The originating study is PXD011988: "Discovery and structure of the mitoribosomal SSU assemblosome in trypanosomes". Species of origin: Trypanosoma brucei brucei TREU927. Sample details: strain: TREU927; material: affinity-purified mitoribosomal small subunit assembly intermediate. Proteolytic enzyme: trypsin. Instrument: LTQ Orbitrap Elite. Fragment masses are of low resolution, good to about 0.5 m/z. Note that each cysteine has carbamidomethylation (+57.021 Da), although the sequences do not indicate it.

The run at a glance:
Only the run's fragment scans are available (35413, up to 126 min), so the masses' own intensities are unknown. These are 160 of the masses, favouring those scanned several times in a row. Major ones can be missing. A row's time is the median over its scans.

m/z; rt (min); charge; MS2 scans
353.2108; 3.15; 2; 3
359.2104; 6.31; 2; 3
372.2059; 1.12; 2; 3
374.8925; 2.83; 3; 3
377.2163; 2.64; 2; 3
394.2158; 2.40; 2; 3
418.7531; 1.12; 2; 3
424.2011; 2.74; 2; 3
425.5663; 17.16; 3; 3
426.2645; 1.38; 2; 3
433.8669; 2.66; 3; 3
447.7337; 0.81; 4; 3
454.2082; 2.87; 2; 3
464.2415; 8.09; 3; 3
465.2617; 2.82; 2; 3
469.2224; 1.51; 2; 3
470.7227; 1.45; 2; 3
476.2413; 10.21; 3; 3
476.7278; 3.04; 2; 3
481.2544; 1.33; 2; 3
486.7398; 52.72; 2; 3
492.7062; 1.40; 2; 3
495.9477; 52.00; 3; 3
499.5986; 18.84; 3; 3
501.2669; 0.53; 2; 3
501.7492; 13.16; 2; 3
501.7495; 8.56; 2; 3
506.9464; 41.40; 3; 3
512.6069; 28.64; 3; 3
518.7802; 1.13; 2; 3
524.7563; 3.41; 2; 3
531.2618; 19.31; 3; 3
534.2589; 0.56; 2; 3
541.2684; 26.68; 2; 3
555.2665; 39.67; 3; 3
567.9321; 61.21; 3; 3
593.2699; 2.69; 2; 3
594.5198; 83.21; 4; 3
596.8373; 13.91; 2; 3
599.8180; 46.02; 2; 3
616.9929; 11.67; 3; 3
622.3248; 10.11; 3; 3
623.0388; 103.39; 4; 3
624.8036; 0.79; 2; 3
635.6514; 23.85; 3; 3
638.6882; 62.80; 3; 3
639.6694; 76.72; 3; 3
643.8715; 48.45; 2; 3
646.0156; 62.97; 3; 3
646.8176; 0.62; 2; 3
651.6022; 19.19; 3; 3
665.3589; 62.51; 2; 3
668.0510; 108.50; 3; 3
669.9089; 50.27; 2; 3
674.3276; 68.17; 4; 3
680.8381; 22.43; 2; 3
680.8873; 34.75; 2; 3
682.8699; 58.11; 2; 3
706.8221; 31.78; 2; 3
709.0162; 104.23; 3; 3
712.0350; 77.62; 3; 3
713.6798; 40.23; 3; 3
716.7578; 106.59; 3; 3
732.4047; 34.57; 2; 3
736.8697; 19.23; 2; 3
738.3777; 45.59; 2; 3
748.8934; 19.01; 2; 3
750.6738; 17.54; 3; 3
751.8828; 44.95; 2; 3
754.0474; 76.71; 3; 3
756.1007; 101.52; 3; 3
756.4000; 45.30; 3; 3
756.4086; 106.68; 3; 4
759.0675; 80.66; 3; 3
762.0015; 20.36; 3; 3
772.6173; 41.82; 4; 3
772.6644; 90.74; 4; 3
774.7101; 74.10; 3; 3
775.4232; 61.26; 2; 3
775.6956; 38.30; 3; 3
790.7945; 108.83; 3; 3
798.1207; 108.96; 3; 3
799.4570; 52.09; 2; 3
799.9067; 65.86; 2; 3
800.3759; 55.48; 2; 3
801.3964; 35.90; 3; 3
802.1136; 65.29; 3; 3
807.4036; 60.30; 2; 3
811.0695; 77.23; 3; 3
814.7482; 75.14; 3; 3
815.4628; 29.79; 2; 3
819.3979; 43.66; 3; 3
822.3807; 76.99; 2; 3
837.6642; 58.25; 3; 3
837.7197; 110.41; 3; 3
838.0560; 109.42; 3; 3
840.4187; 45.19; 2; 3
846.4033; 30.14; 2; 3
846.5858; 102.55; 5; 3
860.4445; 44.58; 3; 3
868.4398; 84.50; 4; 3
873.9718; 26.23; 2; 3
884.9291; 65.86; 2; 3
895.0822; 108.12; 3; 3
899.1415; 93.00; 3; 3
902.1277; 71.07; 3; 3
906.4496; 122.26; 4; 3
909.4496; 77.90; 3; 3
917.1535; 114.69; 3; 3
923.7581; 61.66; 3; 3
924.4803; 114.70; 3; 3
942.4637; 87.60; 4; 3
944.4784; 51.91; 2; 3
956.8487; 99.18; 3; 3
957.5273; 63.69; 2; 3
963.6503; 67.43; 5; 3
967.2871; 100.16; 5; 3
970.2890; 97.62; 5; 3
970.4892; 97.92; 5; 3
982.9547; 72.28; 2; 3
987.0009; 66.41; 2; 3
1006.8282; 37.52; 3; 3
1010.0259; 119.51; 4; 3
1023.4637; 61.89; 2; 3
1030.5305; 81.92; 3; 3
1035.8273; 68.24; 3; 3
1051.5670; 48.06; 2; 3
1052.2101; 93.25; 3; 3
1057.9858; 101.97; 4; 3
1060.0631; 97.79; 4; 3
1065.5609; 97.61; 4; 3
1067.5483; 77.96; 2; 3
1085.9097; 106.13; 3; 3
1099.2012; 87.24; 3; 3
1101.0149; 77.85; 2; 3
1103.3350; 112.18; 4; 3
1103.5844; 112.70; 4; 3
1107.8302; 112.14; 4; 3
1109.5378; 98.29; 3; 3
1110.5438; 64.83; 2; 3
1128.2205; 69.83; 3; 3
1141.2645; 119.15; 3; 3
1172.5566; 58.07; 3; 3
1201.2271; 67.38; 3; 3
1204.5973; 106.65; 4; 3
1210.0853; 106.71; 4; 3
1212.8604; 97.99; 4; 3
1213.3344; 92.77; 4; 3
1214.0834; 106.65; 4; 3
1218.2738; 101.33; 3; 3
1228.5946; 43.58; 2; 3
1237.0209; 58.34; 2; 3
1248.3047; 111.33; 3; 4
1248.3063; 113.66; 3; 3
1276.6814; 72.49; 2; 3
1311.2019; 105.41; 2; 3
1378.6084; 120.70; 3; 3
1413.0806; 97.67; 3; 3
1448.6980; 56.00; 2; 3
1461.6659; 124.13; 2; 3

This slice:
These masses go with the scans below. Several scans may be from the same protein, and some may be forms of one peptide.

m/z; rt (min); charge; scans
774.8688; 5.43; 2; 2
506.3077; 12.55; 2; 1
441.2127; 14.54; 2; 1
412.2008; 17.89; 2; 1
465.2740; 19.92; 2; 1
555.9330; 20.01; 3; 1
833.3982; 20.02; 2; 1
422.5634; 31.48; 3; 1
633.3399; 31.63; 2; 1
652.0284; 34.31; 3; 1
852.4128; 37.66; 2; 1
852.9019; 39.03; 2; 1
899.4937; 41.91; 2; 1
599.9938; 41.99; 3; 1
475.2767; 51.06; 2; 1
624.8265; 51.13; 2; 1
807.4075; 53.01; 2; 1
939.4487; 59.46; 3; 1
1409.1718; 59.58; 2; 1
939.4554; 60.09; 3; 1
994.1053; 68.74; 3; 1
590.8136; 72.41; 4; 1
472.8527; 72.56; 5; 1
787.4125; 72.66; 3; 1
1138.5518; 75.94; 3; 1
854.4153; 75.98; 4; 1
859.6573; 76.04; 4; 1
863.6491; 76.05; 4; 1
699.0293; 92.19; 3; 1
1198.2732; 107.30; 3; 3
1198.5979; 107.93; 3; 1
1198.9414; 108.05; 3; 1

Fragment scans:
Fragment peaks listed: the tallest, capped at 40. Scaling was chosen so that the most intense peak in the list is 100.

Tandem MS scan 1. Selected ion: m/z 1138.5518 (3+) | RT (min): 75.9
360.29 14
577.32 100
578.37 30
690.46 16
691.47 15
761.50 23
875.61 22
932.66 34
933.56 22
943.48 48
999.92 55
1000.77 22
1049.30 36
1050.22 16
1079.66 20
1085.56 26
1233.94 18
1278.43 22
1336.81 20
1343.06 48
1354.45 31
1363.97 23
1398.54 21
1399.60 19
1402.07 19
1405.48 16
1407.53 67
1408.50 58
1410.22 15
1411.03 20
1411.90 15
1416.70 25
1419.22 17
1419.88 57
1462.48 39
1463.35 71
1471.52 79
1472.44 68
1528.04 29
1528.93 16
Matched peaks: y5 = 577.32; y6 +I = 690.46; y7 +A = 761.50; y8 +N = 875.61; y9 +G = 932.66; y10 +F = 1079.66; y13 +SLG = 1336.81; y18^2 = 999.92; y19^2 +V = 1049.30; y23^2 = 1278.43; y24^2 +E = 1343.06; y25^2 +E = 1407.53; y26^2 +Q = 1471.52; y27^2 +I = 1528.04; b3 +MDL = 360.29; b12 = 1416.70; b25^2 = 1419.22; y26-H2O^2 = 1462.48; b25-H2O^2 = 1410.22; y5 13C = 578.37; y9 13C = 933.56
Proposed sequence: MDLIQEEEEEAVLDRYNSLGFGNAIPFSAR [good, 90%]

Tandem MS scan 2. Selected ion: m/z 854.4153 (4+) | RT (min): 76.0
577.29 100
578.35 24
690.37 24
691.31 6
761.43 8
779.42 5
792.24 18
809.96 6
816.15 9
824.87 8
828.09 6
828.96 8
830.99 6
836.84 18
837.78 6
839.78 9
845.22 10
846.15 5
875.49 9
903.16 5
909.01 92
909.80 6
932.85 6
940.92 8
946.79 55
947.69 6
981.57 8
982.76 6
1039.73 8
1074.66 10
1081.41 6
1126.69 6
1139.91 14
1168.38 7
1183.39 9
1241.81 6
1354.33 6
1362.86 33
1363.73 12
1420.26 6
Matched peaks: y5 = 577.29; y6 +I = 690.37; y7 +A = 761.43; y8 +N = 875.49; b17^2 = 1039.73; b19^2 +SL = 1139.91; b20^2 +G = 1168.38; b21^2 +F = 1241.81; b24^2 +GNA = 1362.86; y5 13C = 578.35; y6 13C = 691.31
Proposed sequence: MDLIQEEEEEAVLDRYNSLGFGNAIPFSAR at M+1 [good, 85%]

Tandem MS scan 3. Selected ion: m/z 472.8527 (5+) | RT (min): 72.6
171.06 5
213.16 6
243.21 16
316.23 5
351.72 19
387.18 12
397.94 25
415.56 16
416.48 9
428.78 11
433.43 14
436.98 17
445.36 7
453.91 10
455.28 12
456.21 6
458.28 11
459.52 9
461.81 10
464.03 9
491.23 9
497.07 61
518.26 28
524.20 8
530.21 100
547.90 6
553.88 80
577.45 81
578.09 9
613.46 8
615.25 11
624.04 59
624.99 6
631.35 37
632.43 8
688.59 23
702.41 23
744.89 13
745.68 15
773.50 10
Matched peaks: y10^2 = 624.04; y11^2 +E = 688.59; y12^2 +L = 744.89; y12^3 = 497.07; y13^3 +V = 530.21; y14^3 +A = 553.88; y15^3 +A = 577.45; b4 = 387.18; b5 +M = 518.26; b6 +L = 631.35; b6^2 = 316.23; b7 +A = 702.41; b8 +A = 773.50; b6-H2O = 613.46; b6 13C = 632.43
Proposed sequence: SGLEMLAAVLEPLYHIHAMHK [firm, 99%]

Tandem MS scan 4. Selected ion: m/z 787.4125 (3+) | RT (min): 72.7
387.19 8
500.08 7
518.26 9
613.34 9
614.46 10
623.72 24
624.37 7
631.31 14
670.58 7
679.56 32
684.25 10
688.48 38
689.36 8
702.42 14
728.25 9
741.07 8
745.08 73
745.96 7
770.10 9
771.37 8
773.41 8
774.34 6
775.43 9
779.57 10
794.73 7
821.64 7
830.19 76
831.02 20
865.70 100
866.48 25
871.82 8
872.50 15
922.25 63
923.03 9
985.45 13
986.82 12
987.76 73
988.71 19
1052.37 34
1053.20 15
The same neutral mass as scan 3, at another charge and at about the same time. The peaks in common include scan 3's b4, b5, b6, b7, b8, y10^2, y11^2 and y12^2.
Matched peaks: y10^2 = 623.72; y11^2 +E = 688.48; y12^2 +L = 745.08; y13^2 +V = 794.73; y14^2 +A = 830.19; y15^2 +A = 865.70; y16^2 +L = 922.25; y17^2 +M = 987.76; y18^2 +E = 1052.37; b4 = 387.19; b5 +M = 518.26; b6 +L = 631.31; b7 +A = 702.42; b8 +A = 773.41; b9 +V = 872.50; b10 +L = 985.45; y11-H2O^2 = 679.56; b6-H2O = 613.34
Proposed sequence: SGLEMLAAVLEPLYHIHAMHK [good, 90%]

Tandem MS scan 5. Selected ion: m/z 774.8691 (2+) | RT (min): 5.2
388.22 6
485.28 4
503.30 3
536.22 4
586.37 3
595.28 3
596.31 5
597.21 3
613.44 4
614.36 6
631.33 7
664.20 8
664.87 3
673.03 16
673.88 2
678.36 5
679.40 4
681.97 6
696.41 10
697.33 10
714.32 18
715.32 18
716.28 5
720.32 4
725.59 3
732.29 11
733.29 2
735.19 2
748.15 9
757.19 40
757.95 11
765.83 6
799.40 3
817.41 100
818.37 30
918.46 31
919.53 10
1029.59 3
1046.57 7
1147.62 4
Matched peaks: y5 = 536.22; y7 +PS = 720.32; y8 +P = 817.41; y9 +T = 918.46; y10 +Q = 1046.57; y11 +T = 1147.62; y13^2 +TN = 681.97; y14^2 +S = 725.59; b5 = 503.30; b6 +Q = 631.33; b7 +T = 732.29; y8-H2O = 799.40; y13-H2O^2 = 673.03; b5-H2O = 485.28; b6-H2O = 613.44; b6-NH3 = 614.36; b7-H2O = 714.32; b7-NH3 = 715.32; b7-NH3 13C = 716.28; b7 13C = 733.29; y8 13C = 818.37; y9 13C = 919.53
Proposed sequence: VSTNTQTPPSGCATK [firm, 99%]

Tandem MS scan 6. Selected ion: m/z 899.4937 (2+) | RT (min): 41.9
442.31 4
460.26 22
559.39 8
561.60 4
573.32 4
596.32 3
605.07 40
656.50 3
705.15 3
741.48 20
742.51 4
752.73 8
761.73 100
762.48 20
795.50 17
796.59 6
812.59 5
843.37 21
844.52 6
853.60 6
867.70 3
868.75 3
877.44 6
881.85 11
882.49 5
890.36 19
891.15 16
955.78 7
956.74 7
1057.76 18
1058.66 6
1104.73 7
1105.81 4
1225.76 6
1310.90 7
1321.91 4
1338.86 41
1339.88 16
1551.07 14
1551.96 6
Matched peaks: y4 = 460.26; y5 +L = 573.32; y7 +PA = 741.48; y9 +IT = 955.78; b8 = 843.37; b9 +I = 956.74; b10 +T = 1057.76; b12 +PA = 1225.76; b13 +L = 1338.86; b15 +PD = 1551.07; y4-H2O = 442.31; y16-H2O^2 = 812.59; b6-H2O = 596.32; b13-NH3 = 1321.91; a13 = 1310.90; precursor-H2O^2 = 890.36; y7 13C = 742.51; b8 13C = 844.52; b10 13C = 1058.66; b13 13C = 1339.88; b15 13C = 1551.96
Proposed sequence: RSGSILNDITPALPDTK [good, 90%]

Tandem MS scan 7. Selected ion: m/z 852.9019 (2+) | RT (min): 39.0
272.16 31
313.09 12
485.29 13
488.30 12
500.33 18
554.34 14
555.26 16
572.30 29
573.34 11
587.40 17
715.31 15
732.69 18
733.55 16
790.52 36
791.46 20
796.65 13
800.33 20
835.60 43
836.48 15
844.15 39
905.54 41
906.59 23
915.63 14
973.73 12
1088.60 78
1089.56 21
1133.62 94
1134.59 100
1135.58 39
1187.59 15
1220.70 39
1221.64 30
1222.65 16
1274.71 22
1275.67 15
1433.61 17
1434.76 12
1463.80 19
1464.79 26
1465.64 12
Matched peaks: y2 +PR = 272.16; y7 = 790.52; y8 +N(deam) = 905.54; y10 +PM = 1133.62; y11 +S = 1220.70; y13 +NE = 1463.80; y13^2 = 732.69; y14^2 +Q = 796.65; b4 = 485.29; b5 +S = 572.30; b7 +PM = 800.33; b8 +N(deam) = 915.63; b13 = 1433.61; y6-H2O = 715.31; b5-H2O = 554.34; b5-NH3 = 555.26; precursor-H2O^2 = 844.15; b5 13C = 573.34; y7 13C = 791.46; y8 13C = 906.59; y11 13C = 1221.64; b13 13C = 1434.76
Proposed sequence: IQNESPMN(deam)GSFNLPR [good, 95%]

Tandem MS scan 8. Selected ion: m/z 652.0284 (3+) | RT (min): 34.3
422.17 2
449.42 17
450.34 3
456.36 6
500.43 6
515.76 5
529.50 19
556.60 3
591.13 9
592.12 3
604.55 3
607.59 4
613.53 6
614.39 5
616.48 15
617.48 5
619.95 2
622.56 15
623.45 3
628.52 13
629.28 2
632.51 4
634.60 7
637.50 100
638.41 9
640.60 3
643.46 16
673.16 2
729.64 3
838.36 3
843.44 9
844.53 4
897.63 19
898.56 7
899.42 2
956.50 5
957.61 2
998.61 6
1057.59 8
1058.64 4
Compared with scan 6, this peptide measures about 156.09 Da heavier. The peaks in common include scan 6's b8, b9 and b10. Shifted by that mass: scan 6's y4 to 616.48 (y5 here), y7 to 897.63 (y8 here).
Matched peaks: y5 = 616.48; y8 +PAL = 897.63; y8^2 = 449.42; y9 +T = 998.61; y10^2 +I = 556.60; b8 = 843.44; b9 +I = 956.50; b10 +T = 1057.59; b10^2 = 529.50; b12^2 +PA = 613.53; y5 13C = 617.48; b8 13C = 844.53; y8 13C = 898.56; b9 13C = 957.61; b10 13C = 1058.64
Proposed sequence: RSGSILNDITPALPDTKR [good, 90%]

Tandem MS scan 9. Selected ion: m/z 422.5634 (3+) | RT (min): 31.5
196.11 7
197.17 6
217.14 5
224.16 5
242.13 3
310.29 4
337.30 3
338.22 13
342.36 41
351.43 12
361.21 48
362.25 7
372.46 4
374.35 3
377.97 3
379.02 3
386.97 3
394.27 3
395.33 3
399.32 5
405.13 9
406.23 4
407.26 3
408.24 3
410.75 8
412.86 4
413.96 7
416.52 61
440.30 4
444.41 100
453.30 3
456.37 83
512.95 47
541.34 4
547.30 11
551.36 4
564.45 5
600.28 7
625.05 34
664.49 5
Matched peaks: y2 +WR = 361.21; y4 +AD = 547.30; y6^2 +LH = 399.32; y8^2 +GG = 456.37; y9^2 +L = 512.95; b2 +QI = 242.13; b9^2 = 453.30; b2-H2O = 224.16; b3-NH3 = 338.22; b4-H2O = 394.27; b7-H2O^2 = 351.43; b9-H2O^2 = 444.41; y9^3 or y5^2 = 342.36; precursor-H2O^3 = 416.52; y2 13C = 362.25
Proposed sequence: QILGGLHADWR [firm, 99%]

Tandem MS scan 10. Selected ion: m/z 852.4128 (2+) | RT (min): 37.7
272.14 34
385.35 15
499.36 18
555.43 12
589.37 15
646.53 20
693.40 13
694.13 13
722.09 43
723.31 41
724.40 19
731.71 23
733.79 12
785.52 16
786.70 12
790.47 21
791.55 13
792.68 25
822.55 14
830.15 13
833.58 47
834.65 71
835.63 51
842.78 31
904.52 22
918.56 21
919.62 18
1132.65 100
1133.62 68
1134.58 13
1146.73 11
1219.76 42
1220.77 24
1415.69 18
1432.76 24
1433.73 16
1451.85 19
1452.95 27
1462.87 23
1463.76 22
Matched peaks: y2 +PR = 272.14; y3 +L = 385.35; y4 +N = 499.36; y5 +F = 646.53; y7 +GS = 790.47; y8 +N = 904.52; y10 +PM = 1132.65; y11 +S = 1219.76; y13 +NE = 1462.87; b13 = 1432.76; b5-NH3 = 555.43; b13-NH3 = 1415.69; y7 13C = 791.55; y10 13C = 1133.62; y11 13C = 1220.77; b13 13C = 1433.73; y13 13C = 1463.76
Proposed sequence: IQNESPMNGSFNLPR [firm, 99%]

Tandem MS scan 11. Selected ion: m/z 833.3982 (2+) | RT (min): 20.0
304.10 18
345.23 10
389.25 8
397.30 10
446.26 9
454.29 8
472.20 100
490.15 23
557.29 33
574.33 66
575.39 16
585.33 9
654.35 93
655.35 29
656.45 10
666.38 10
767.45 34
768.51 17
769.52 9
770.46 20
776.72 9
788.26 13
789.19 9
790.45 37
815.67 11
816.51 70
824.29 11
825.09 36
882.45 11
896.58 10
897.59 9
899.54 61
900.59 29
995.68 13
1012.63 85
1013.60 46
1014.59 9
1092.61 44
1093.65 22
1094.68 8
Matched peaks: y3 +SYK = 397.30; y4 +C = 557.29; y5 +P = 654.35; y6 +L = 767.45; y7 +E = 896.58; y9 +PV = 1092.61; y13^2 = 776.72; b5 = 574.33; b7 +PV = 770.46; b8 +E = 899.54; b9 +L = 1012.63; b8-NH3 = 882.45; precursor-H2O^2 = 824.29; b5 13C = 575.39; y5 13C = 655.35; y6 13C = 768.51; b8 13C = 900.59; b9 13C = 1013.60; y9 13C = 1093.65
Proposed sequence: NSTRDPVELPCSYK [firm, 99%]

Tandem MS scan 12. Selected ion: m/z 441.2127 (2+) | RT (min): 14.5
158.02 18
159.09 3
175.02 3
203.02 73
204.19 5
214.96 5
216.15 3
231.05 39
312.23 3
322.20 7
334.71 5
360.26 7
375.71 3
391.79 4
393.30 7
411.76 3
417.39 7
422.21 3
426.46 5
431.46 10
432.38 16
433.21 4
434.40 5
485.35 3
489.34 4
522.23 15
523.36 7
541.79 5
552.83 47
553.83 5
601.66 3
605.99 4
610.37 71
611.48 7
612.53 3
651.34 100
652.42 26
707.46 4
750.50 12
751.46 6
Matched peaks: y1 +R = 175.02; y2 +F = 322.20; y3 +A = 393.30; y4 +E = 522.23; y5 +E = 651.34; y6 +V = 750.50; b2 +MV = 231.05; b3 +E = 360.26; b4 +E = 489.34; b6 +AF = 707.46; y1-NH3 = 158.02; a2 = 203.02; precursor-H2O^2 = 432.38; y5 13C = 652.42; y6 13C = 751.46
Proposed sequence: MVEEAFR [firm, 99%]

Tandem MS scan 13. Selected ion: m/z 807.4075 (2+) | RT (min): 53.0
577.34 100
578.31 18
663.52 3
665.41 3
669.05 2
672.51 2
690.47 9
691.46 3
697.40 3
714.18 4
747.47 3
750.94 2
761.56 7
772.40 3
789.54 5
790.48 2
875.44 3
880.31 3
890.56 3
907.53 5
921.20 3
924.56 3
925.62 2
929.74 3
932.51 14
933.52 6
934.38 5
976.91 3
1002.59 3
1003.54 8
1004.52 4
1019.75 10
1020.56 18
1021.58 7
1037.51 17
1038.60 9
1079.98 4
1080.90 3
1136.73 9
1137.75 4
Compared with scan 1, this peptide measures about 1799.83 Da lighter. The peaks in common include that scan's y5, y6, y7, y8 and y9.
Matched peaks: y5 = 577.34; y6 +I = 690.47; y7 +A = 761.56; y8 +N = 875.44; y9 +G = 932.51; y11 +GF = 1136.73; b9 = 924.56; b10 +I = 1037.51; y6-H2O = 672.51; b6-NH3 = 665.41; b9-NH3 = 907.53; b10-NH3 = 1020.56; y5 13C = 578.31; y6 13C = 691.46; y9 13C = 933.52; b10-NH3 13C = 1021.58; b10 13C = 1038.60; y11 13C = 1137.75
Proposed sequence: YNSLGFGNAIPFSAR [firm, 99%]

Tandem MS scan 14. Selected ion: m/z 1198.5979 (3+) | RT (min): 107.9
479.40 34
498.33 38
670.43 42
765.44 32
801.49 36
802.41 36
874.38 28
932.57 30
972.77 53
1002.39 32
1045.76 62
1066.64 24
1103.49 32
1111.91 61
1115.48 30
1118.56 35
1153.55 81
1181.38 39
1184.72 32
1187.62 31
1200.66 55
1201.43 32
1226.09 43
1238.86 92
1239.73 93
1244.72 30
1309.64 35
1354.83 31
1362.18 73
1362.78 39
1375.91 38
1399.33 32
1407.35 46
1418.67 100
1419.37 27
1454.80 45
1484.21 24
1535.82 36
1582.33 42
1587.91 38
Matched peaks: y6 = 802.41; y11 = 1375.91; y13^2 +PE = 801.49; y18^2 = 1103.49; y21^2 +TAV = 1238.86; y24^2 +IFV = 1418.67; y28^2 = 1582.33; b11 = 1118.56; y9-H2O = 1115.48; y17^2 or b20^2 = 1045.76
Proposed sequence: TVETADAAIFVTAVDEDIMPEELSLMQ(deam)YLHLK [fair, 70%]; else TVETADAAIFVTAVDEDIMPEELSLMQYLHLK at M+1 [speculative, 10%]
Deamidation and a 13C precursor both add about 1 Da.

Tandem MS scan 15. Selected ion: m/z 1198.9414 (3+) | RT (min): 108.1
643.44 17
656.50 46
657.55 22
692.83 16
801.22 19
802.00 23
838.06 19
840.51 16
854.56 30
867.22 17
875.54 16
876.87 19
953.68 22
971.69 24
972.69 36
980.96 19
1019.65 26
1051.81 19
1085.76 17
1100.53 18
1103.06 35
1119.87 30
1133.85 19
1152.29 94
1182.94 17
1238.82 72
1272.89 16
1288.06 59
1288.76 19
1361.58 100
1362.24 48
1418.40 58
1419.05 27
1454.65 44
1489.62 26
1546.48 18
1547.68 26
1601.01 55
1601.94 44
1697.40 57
Matched peaks: y9 = 1133.85; y14^2 = 867.22; y16^2 +DI = 980.96; y18^2 +DE = 1103.06; y21^2 +TAV = 1238.82; y22^2 +V = 1288.06; y23^2 +F = 1361.58; y24^2 +I = 1418.40; y26^2 +AA = 1489.62; y30^2 = 1697.40; b10 = 1019.65; y5-NH3 = 656.50; b9-H2O = 854.56; b11-H2O = 1100.53; y5-NH3 13C = 657.55
Proposed sequence: TVETADAAIFVTAVDEDIMPEELSLMQ(deam)YLHLK at M+1 [good, 90%]

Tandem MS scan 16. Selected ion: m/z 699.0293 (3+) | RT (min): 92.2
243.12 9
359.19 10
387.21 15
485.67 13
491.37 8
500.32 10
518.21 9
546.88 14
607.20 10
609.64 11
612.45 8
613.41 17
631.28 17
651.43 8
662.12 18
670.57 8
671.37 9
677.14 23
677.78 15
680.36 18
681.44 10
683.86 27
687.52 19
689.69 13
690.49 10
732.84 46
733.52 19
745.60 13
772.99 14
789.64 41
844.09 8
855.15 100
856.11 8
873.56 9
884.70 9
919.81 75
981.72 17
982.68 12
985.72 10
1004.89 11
Against scan 4, the neutral mass is about 265.15 Da lighter. The peaks in common include scan 4's b4, b5, b6 and b10. Shifted by that mass, divided by the ion's charge: scan 4's y10^2 to 491.37 (y8^2 here), y12^2 to 612.45 (y10^2 here), y13^2 to 662.12 (y11^2 here), y15^2 to 732.84 (y13^2 here), y16^2 to 789.64 (y14^2 here).
Matched peaks: y7 = 884.70; y8 +P = 981.72; y8^2 = 491.37; y10^2 +LE = 612.45; y11^2 +V = 662.12; y13^2 +AA = 732.84; y14^2 +L = 789.64; y15^2 +M = 855.15; y16^2 +E = 919.81; y17^3 +L = 651.43; y18^2 +G = 1004.89; b4 = 387.21; b5 +M = 518.21; b6 +L = 631.28; b10 = 985.72; b5-H2O = 500.32; a4 = 359.19; b6-H2O or y16^3 = 613.41; y8 13C = 982.68
Proposed sequence: SGLEMLAAVLEPLYHIHAM [firm, 99%]

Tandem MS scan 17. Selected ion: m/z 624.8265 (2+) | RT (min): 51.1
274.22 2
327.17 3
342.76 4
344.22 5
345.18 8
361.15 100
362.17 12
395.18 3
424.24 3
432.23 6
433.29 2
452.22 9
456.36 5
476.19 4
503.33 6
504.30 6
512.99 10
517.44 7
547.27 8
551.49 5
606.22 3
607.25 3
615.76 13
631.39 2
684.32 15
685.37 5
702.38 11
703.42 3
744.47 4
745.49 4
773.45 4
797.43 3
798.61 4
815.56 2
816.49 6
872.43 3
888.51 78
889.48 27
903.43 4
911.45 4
Against scan 9, this peptide measures about 17.03 Da lighter. The peaks in common include scan 9's y2, y4, y8^2 and y9^2.
Matched peaks: y2 +WR = 361.15; y3 +D = 476.19; y4 +A = 547.27; y5 +H = 684.32; y6 +L = 797.43; y8 +GG = 911.45; y8^2 = 456.36; y9^2 +L = 512.99; b4 = 395.18; b5 +G = 452.22; b7 +LH = 702.38; b8 +A = 773.45; b9 +D = 888.51; y2-NH3 = 344.22; a5 = 424.24; precursor-H2O^2 = 615.76; y2 13C = 362.17; b7 13C = 703.42; b9 13C = 889.48
Proposed sequence: (pyro)-QILGGLHADWR [firm, 99%]

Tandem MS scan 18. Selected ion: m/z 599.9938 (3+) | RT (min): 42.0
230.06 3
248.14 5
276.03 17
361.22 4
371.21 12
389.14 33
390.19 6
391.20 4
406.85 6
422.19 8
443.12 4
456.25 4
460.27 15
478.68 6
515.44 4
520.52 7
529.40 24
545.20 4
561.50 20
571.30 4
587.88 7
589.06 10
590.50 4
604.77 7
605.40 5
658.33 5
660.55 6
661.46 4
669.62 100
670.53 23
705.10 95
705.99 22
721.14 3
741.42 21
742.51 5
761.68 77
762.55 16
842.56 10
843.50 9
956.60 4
Same neutral mass as scan 6, at another charge and at about the same time. The peaks in common include that scan's b9, y4 and y7.
Matched peaks: y2 +TK = 248.14; y4 +PD = 460.27; y7 +PAL = 741.42; y8 +T = 842.56; b9 = 956.60; b10^2 +T = 529.40; b13^2 +PAL = 669.62; b4-NH3 or y7^2 = 371.21; y7 13C = 742.51
Proposed sequence: RSGSILNDITPALPDTK [good, 90%]

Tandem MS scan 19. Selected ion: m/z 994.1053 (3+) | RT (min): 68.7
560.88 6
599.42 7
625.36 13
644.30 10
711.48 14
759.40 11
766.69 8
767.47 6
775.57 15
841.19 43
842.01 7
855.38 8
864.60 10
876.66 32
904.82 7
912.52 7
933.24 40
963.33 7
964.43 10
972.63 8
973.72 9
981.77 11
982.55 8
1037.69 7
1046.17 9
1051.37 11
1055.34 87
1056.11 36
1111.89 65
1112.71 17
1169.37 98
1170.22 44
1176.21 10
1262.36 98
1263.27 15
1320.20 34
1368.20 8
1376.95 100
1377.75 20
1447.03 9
Matched peaks: y10^2 = 625.36; y12^2 +GD = 711.48; y13^2 +Q = 775.57; y14^2 +M = 841.19; y15^2 +A = 876.66; y16^2 +L = 933.24; y18^2 +ED = 1055.34; y19^2 +I = 1111.89; y20^2 +D = 1169.37; y21^2 +W = 1262.36; y23^2 +ND = 1376.95; b5 = 644.30; b6 +D = 759.40; y18-H2O^2 = 1046.17; b7-NH3 = 855.38; y17-H2O^2 or y17-NH3^2 = 981.77
Proposed sequence: VENDWDIEDLAMQGDESAMEEIRER [firm, 99%]

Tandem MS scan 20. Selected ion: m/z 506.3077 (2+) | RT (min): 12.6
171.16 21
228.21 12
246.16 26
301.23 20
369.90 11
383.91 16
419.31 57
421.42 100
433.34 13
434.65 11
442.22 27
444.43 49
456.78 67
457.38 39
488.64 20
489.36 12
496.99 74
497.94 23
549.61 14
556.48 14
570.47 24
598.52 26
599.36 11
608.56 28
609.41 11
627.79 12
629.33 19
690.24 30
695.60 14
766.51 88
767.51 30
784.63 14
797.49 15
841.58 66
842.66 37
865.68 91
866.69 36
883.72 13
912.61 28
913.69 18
Matched peaks: y2 +VK = 246.16; y4 +PV = 442.22; y5 +R = 598.52; y6 +W = 784.63; y7 +G = 841.58; y7^2 = 421.42; y8 +A = 912.61; y8^2 = 456.78; b2 +VA = 171.16; b3 +G = 228.21; b5 +WR = 570.47; b7 +PV = 766.51; b8 +V = 865.68; b8^2 = 433.34; precursor-H2O^2 = 496.99; y5 13C = 599.36; b7 13C = 767.51; y7 13C = 842.66; b8 13C = 866.69; y8 13C = 913.69
Proposed sequence: VAGWRPVVK [firm, 99%]

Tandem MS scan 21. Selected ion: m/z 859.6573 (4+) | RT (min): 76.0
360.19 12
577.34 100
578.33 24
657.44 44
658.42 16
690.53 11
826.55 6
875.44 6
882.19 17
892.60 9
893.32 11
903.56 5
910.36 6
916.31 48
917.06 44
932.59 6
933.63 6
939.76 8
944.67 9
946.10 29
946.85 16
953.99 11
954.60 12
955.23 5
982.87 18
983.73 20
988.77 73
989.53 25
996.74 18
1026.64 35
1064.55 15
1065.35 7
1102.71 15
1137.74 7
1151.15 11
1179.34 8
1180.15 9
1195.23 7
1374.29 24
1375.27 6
Matched peaks: y5 = 577.34; y6 +I = 690.53; y8 +NA = 875.44; y9 +G = 932.59; y17^2 = 953.99; y25^3 = 946.10; y26^3 +Q = 988.77; y27^3 +I = 1026.64; b3 +MDL = 360.19; b20^2 = 1179.34; y5 13C = 578.33
Proposed sequence: MDLIQEEEEEAVLDRYNSLGFGNAIPFSAR plus a sodium ion in place of a proton (+21.982 Da), site not determined [tentative, 40%]

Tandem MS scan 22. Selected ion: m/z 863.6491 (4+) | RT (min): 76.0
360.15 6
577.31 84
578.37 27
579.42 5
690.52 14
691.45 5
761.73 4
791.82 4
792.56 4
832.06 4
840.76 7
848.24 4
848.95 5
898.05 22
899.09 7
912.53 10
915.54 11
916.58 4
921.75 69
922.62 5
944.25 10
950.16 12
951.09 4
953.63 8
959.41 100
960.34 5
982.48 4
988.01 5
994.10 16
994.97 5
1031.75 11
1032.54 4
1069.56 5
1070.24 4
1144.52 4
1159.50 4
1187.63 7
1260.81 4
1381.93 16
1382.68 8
Matched peaks: nothing assigned
Proposed sequence: no confident match

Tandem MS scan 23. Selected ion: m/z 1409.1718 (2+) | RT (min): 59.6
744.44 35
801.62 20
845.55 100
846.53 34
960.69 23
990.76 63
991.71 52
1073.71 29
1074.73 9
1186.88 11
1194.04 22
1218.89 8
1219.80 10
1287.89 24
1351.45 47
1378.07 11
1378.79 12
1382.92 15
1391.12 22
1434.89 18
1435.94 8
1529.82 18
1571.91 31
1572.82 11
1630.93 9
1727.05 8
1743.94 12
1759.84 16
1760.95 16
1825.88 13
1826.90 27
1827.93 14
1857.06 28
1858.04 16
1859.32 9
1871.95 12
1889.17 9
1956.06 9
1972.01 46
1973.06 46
Matched peaks: y7 = 744.44; y8 +T = 845.55; y9 +D = 960.69; y10 +I = 1073.71; y11 +I = 1186.88; y12 +T = 1287.89; y13 +F = 1434.89; y14 +H = 1571.91; y17 +EGM = 1889.17; y22^2 = 1194.04; y25^2 +SVE = 1351.45; b14 = 1529.82; b15 +T = 1630.93; b16 +I = 1743.94; b17 +I = 1857.06; b18 +D = 1972.01; y17-NH3 = 1871.95; y8 13C = 846.53; y10 13C = 1074.73; y13 13C = 1435.94; y14 13C = 1572.82; b17 13C = 1858.04; b18 13C = 1973.06
Proposed sequence: DSVEGQAQLEGMHFTIIDTPGMVQGR at M+1 [good, 90%]

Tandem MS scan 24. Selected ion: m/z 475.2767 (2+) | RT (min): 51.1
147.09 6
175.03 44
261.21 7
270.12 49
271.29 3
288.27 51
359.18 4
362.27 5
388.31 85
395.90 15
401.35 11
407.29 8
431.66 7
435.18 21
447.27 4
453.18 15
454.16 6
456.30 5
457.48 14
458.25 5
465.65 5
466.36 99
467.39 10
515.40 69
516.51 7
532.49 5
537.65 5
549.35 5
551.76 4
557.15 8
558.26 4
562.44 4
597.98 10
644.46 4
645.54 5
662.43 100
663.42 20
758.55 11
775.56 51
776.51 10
Matched peaks: y2 +LR = 288.27; y3 +L = 401.35; y4 +N = 515.40; y5 +F = 662.43; y6 +L = 775.56; y6^2 = 388.31; b4 = 435.18; b5 +N = 549.35; a2 = 147.09; a4 = 407.29; b2 or y1 = 175.03; b3-H2O or y2-H2O = 270.12; y6-NH3 or b7-NH3 = 758.55; precursor-H2O^2 = 466.36; y4 13C = 516.51; y5 13C = 663.42; y6 13C = 776.51
Proposed sequence: SSLFNLLR [firm, 99%]

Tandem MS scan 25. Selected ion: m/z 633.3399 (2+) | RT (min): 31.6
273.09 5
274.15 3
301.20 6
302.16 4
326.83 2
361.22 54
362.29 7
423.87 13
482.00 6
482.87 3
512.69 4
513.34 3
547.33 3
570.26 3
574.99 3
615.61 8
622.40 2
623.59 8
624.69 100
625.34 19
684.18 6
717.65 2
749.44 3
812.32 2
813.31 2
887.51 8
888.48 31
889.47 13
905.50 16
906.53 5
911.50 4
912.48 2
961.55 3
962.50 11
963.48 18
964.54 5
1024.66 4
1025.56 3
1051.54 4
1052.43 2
Relative to scan 17, the neutral mass is about 17.03 Da heavier. The peaks in common include scan 17's y2, y4 and y8. Shifted by that mass: that scan's b9 to 905.50.
Matched peaks: y2 +WR = 361.22; y4 +AD = 547.33; y8 = 911.50; y9 +L = 1024.66; b9 = 905.50; b9-H2O = 887.51; b9-NH3 = 888.48; precursor-H2O^2 = 624.69; y2 13C = 362.29; b9-NH3 13C = 889.47; b9 13C = 906.53; y8 13C = 912.48; y9 13C = 1025.56
Proposed sequence: QILGGLHADWR [firm, 99%]

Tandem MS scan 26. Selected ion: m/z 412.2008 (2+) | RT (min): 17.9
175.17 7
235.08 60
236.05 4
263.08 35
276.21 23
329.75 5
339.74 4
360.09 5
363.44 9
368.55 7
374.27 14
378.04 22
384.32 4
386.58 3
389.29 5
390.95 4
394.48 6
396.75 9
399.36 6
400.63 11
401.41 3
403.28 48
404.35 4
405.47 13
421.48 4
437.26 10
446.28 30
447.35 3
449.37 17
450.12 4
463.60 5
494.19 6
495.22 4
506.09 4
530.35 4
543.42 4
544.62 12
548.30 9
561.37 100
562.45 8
Matched peaks: y1 +R = 175.17; y2 +T = 276.21; y3 +I = 389.29; y4 +G = 446.28; y5 +D = 561.37; b2 +DF = 263.08; b3 +D = 378.04; b5 +GI = 548.30; y5-H2O = 543.42; b3-H2O = 360.09; b5-H2O = 530.35; a2 = 235.08; precursor-H2O^2 = 403.28; y4 13C = 447.35; y5 13C = 562.45
Proposed sequence: DFDGITR [firm, 99%]

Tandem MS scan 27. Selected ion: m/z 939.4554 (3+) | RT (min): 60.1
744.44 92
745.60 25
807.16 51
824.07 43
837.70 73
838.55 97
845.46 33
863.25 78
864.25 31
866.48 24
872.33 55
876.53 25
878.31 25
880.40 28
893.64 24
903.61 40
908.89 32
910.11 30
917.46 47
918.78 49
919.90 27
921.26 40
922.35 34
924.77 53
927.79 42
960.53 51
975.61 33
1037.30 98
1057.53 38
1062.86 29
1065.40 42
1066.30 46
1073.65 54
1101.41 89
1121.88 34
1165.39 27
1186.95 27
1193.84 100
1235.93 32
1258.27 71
Matched peaks: y7 = 744.44; y8 +T = 845.46; y9 +D = 960.53; y10 +I = 1073.65; y16^2 = 880.40; y20^2 = 1101.41; y21^2 +Q = 1165.39; y22^2 +G = 1193.84; y23^2 +E = 1258.27; b10 = 1057.53; b19^2 = 1037.30; b16^2 or y24^3 = 872.33; y7 13C = 745.60
Proposed sequence: DSVEGQAQLEGMHFTIIDTPGMVQGR [good, 90%]

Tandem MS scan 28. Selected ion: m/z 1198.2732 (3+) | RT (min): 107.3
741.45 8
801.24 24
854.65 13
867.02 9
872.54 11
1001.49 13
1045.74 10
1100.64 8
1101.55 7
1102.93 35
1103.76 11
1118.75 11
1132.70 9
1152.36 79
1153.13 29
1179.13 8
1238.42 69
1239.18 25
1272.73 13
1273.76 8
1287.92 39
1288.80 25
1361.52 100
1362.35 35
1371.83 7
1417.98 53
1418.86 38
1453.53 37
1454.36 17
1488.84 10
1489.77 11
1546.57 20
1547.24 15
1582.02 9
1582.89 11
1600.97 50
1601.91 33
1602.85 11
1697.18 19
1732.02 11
Matched peaks: y8 = 1045.74; y9 +S = 1132.70; y13 = 1600.97; y13^2 = 801.24; y14 +M = 1732.02; y18^2 = 1102.93; y19^2 +V = 1152.36; y21^2 +TA = 1238.42; y22^2 +V = 1287.92; y23^2 +F = 1361.52; y24^2 +I = 1417.98; y25^2 +A = 1453.53; y26^2 +A = 1488.84; y27^2 +D = 1546.57; y28^2 +A = 1582.02; y30^2 +ET = 1697.18; b9 = 872.54; b11 +FV = 1118.75; y13-H2O = 1582.89; b8-H2O = 741.45; b11-H2O = 1100.64; b13-H2O = 1272.73; b14-H2O = 1371.83; b13-H2O 13C = 1273.76; y13 13C = 1601.91
Proposed sequence: TVETADAAIFVTAVDEDIMPEELSLMQYLHLK [good, 90%]

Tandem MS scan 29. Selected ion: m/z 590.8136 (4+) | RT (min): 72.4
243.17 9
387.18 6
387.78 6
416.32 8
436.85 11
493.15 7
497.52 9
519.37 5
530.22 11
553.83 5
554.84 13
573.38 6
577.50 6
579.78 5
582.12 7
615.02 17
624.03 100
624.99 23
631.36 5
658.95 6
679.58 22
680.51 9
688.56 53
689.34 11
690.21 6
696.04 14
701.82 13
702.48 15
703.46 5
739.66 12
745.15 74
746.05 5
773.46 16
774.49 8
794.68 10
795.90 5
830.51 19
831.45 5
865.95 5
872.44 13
The same neutral mass as scan 3, in a different charge state and at about the same time. Shared peaks include that scan's b7, b8, y10^2, y11^2, y12^2, y13^3, y14^3 and y15^3.
Matched peaks: y10^2 = 624.03; y11^2 +E = 688.56; y12^2 +L = 745.15; y13^2 +V = 794.68; y13^3 = 530.22; y14^3 +A = 553.83; y15^3 +A = 577.50; y17^3 +ML = 658.95; y18^3 +E = 701.82; y19^3 +L = 739.66; b4 = 387.18; b6 +ML = 631.36; b7 +A = 702.48; b8 +A = 773.46; b9 +V = 872.44; y11-H2O^2 = 679.58; b7 13C = 703.46; b8 13C = 774.49
Proposed sequence: SGLEMLAAVLEPLYHIHAMHK [firm, 99%]

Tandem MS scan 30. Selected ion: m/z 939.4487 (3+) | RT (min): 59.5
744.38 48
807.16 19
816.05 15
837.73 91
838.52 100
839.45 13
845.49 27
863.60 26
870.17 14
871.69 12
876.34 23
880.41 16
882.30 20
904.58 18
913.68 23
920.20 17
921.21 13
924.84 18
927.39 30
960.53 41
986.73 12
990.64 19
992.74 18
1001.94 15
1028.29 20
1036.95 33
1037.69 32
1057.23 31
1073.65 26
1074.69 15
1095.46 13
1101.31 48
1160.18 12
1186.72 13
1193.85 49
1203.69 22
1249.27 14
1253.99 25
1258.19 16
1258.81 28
Same precursor as scan 27. The peaks in common include scan 27's y7, y8, y9, y10, y16^2, y20^2, y22^2 and y23^2.
Matched peaks: y7 = 744.38; y8 +T = 845.49; y9 +D = 960.53; y10 +I = 1073.65; y11 +I = 1186.72; y16^2 = 880.41; y20^2 = 1101.31; y22^2 +GQ = 1193.85; y23^2 +E = 1258.19; b15^2 = 816.05; b18^2 +IID = 986.73; b19^2 +T = 1036.95; b16-H2O^2 = 863.60; y10 13C = 1074.69
Proposed sequence: DSVEGQAQLEGMHFTIIDTPGMVQGR [good, 90%]

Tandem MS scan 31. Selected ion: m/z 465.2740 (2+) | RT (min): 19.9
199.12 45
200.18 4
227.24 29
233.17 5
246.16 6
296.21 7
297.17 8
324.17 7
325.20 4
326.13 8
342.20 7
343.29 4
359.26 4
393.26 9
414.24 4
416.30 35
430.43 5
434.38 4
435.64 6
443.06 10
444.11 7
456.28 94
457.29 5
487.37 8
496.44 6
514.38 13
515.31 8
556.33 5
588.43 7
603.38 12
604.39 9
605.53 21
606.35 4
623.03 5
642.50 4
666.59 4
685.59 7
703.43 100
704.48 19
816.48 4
Matched peaks: y2 +AR = 246.16; y3 +L = 359.26; y4 +G = 416.30; y5 +A = 487.37; y6 +T = 588.43; y7 +D = 703.43; y8 +I = 816.48; b2 +LI = 227.24; b3 +D = 342.20; b5 +TA = 514.38; b3-H2O = 324.17; b5-H2O = 496.44; a2 = 199.12; precursor-H2O^2 = 456.28; y7 13C = 704.48
Proposed sequence: LIDTAGLAR [firm, 99%]

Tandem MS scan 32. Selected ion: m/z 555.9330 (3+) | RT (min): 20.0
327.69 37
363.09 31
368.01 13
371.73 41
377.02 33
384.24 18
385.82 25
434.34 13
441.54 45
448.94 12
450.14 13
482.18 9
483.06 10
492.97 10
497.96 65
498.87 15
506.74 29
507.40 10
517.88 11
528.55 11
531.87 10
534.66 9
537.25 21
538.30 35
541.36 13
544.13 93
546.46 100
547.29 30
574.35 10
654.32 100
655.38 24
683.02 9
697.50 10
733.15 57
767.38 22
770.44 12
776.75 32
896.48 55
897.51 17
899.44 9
The same neutral mass as scan 11, in a different charge state and at about the same time. The peaks in common include scan 11's b5, b7, b8, y5, y6, y7 and y13^2.
Matched peaks: y5 = 654.32; y5^2 = 327.69; y6 +L = 767.38; y6^2 = 384.24; y7 +E = 896.48; y7^2 = 448.94; y12^2 = 733.15; y13^2 +S = 776.75; b5 = 574.35; b7 +PV = 770.44; b7^2 = 385.82; b8 +E = 899.44; b8^2 = 450.14; b9^2 +L = 506.74; b9-H2O^2 or y8^2 = 497.96; y5 13C = 655.38; y7 13C = 897.51
Proposed sequence: NSTRDPVELPCSYK [firm, 99%]

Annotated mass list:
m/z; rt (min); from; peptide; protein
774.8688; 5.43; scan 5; VSTNTQTPPSGCATK; Tb07.29D18.100
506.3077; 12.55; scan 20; VAGWRPVVK; Tb07.29D18.100
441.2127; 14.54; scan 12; MVEEAFR; Tb07.29D18.100
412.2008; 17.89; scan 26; DFDGITR; Tb07.29D18.100
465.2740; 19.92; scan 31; LIDTAGLAR; Tb07.29D18.100
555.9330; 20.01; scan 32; NSTRDPVELPCSYK; Tb07.29D18.100
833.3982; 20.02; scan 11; NSTRDPVELPCSYK; Tb07.29D18.100
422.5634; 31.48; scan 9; QILGGLHADWR; Tb07.29D18.100
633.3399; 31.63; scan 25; QILGGLHADWR; Tb07.29D18.100
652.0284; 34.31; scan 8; RSGSILNDITPALPDTKR; Tb07.29D18.100
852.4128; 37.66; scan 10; IQNESPMNGSFNLPR; Tb07.29D18.100
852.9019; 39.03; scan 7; IQNESPMN(deam)GSFNLPR; Tb07.29D18.100
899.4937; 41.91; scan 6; RSGSILNDITPALPDTK; Tb07.29D18.100
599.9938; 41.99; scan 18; RSGSILNDITPALPDTK; Tb07.29D18.100
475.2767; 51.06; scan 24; SSLFNLLR; Tb07.29D18.100
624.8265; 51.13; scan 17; (pyro)-QILGGLHADWR; Tb07.29D18.100
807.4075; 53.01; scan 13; YNSLGFGNAIPFSAR; Tb07.29D18.100
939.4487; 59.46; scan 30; DSVEGQAQLEGMHFTIIDTPGMVQGR; Tb07.29D18.100
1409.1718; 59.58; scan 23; DSVEGQAQLEGMHFTIIDTPGMVQGR at M+1; Tb07.29D18.100
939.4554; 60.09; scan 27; DSVEGQAQLEGMHFTIIDTPGMVQGR; Tb07.29D18.100
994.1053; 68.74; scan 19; VENDWDIEDLAMQGDESAMEEIRER; Tb07.29D18.100
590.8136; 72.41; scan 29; SGLEMLAAVLEPLYHIHAMHK; Tb07.29D18.100
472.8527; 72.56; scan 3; SGLEMLAAVLEPLYHIHAMHK; Tb07.29D18.100
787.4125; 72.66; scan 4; SGLEMLAAVLEPLYHIHAMHK; Tb07.29D18.100
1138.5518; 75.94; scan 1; MDLIQEEEEEAVLDRYNSLGFGNAIPFSAR; Tb07.29D18.100
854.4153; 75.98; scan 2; MDLIQEEEEEAVLDRYNSLGFGNAIPFSAR at M+1; Tb07.29D18.100
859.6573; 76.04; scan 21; MDLIQEEEEEAVLDRYNSLGFGNAIPFSAR plus a sodium ion in place of a proton (+21.982 Da), site not determined (only a guess); Tb07.29D18.100, if the peptide is right
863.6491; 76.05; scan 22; not assigned; -
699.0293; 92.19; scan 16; SGLEMLAAVLEPLYHIHAM; Tb07.29D18.100
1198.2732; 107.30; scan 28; TVETADAAIFVTAVDEDIMPEELSLMQYLHLK; Tb07.29D18.100
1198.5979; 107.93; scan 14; TVETADAAIFVTAVDEDIMPEELSLMQ(deam)YLHLK (uncertain); Tb07.29D18.100, if the peptide is right
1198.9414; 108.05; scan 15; TVETADAAIFVTAVDEDIMPEELSLMQ(deam)YLHLK at M+1; Tb07.29D18.100

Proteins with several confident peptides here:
- Scans 1, 2, 3, 4, 5, 6, 7, 8, 9, 10, 11, 12, 13, 15, 16, 17, 18, 19, 20, 23, 24, 25, 26, 27, 28, 29, 30, 31 and 32: 18 peptides of GTP-binding protein, putative (Tb07.29D18.100, Q57TZ4). These scans cover residues 21-50, 53-63, 68-85, 93-101, 121-128, 142-213, 224-253, 256-301, 340-353 and 359-367 of its 576 residues. Scans 14 and 21 may belong here too.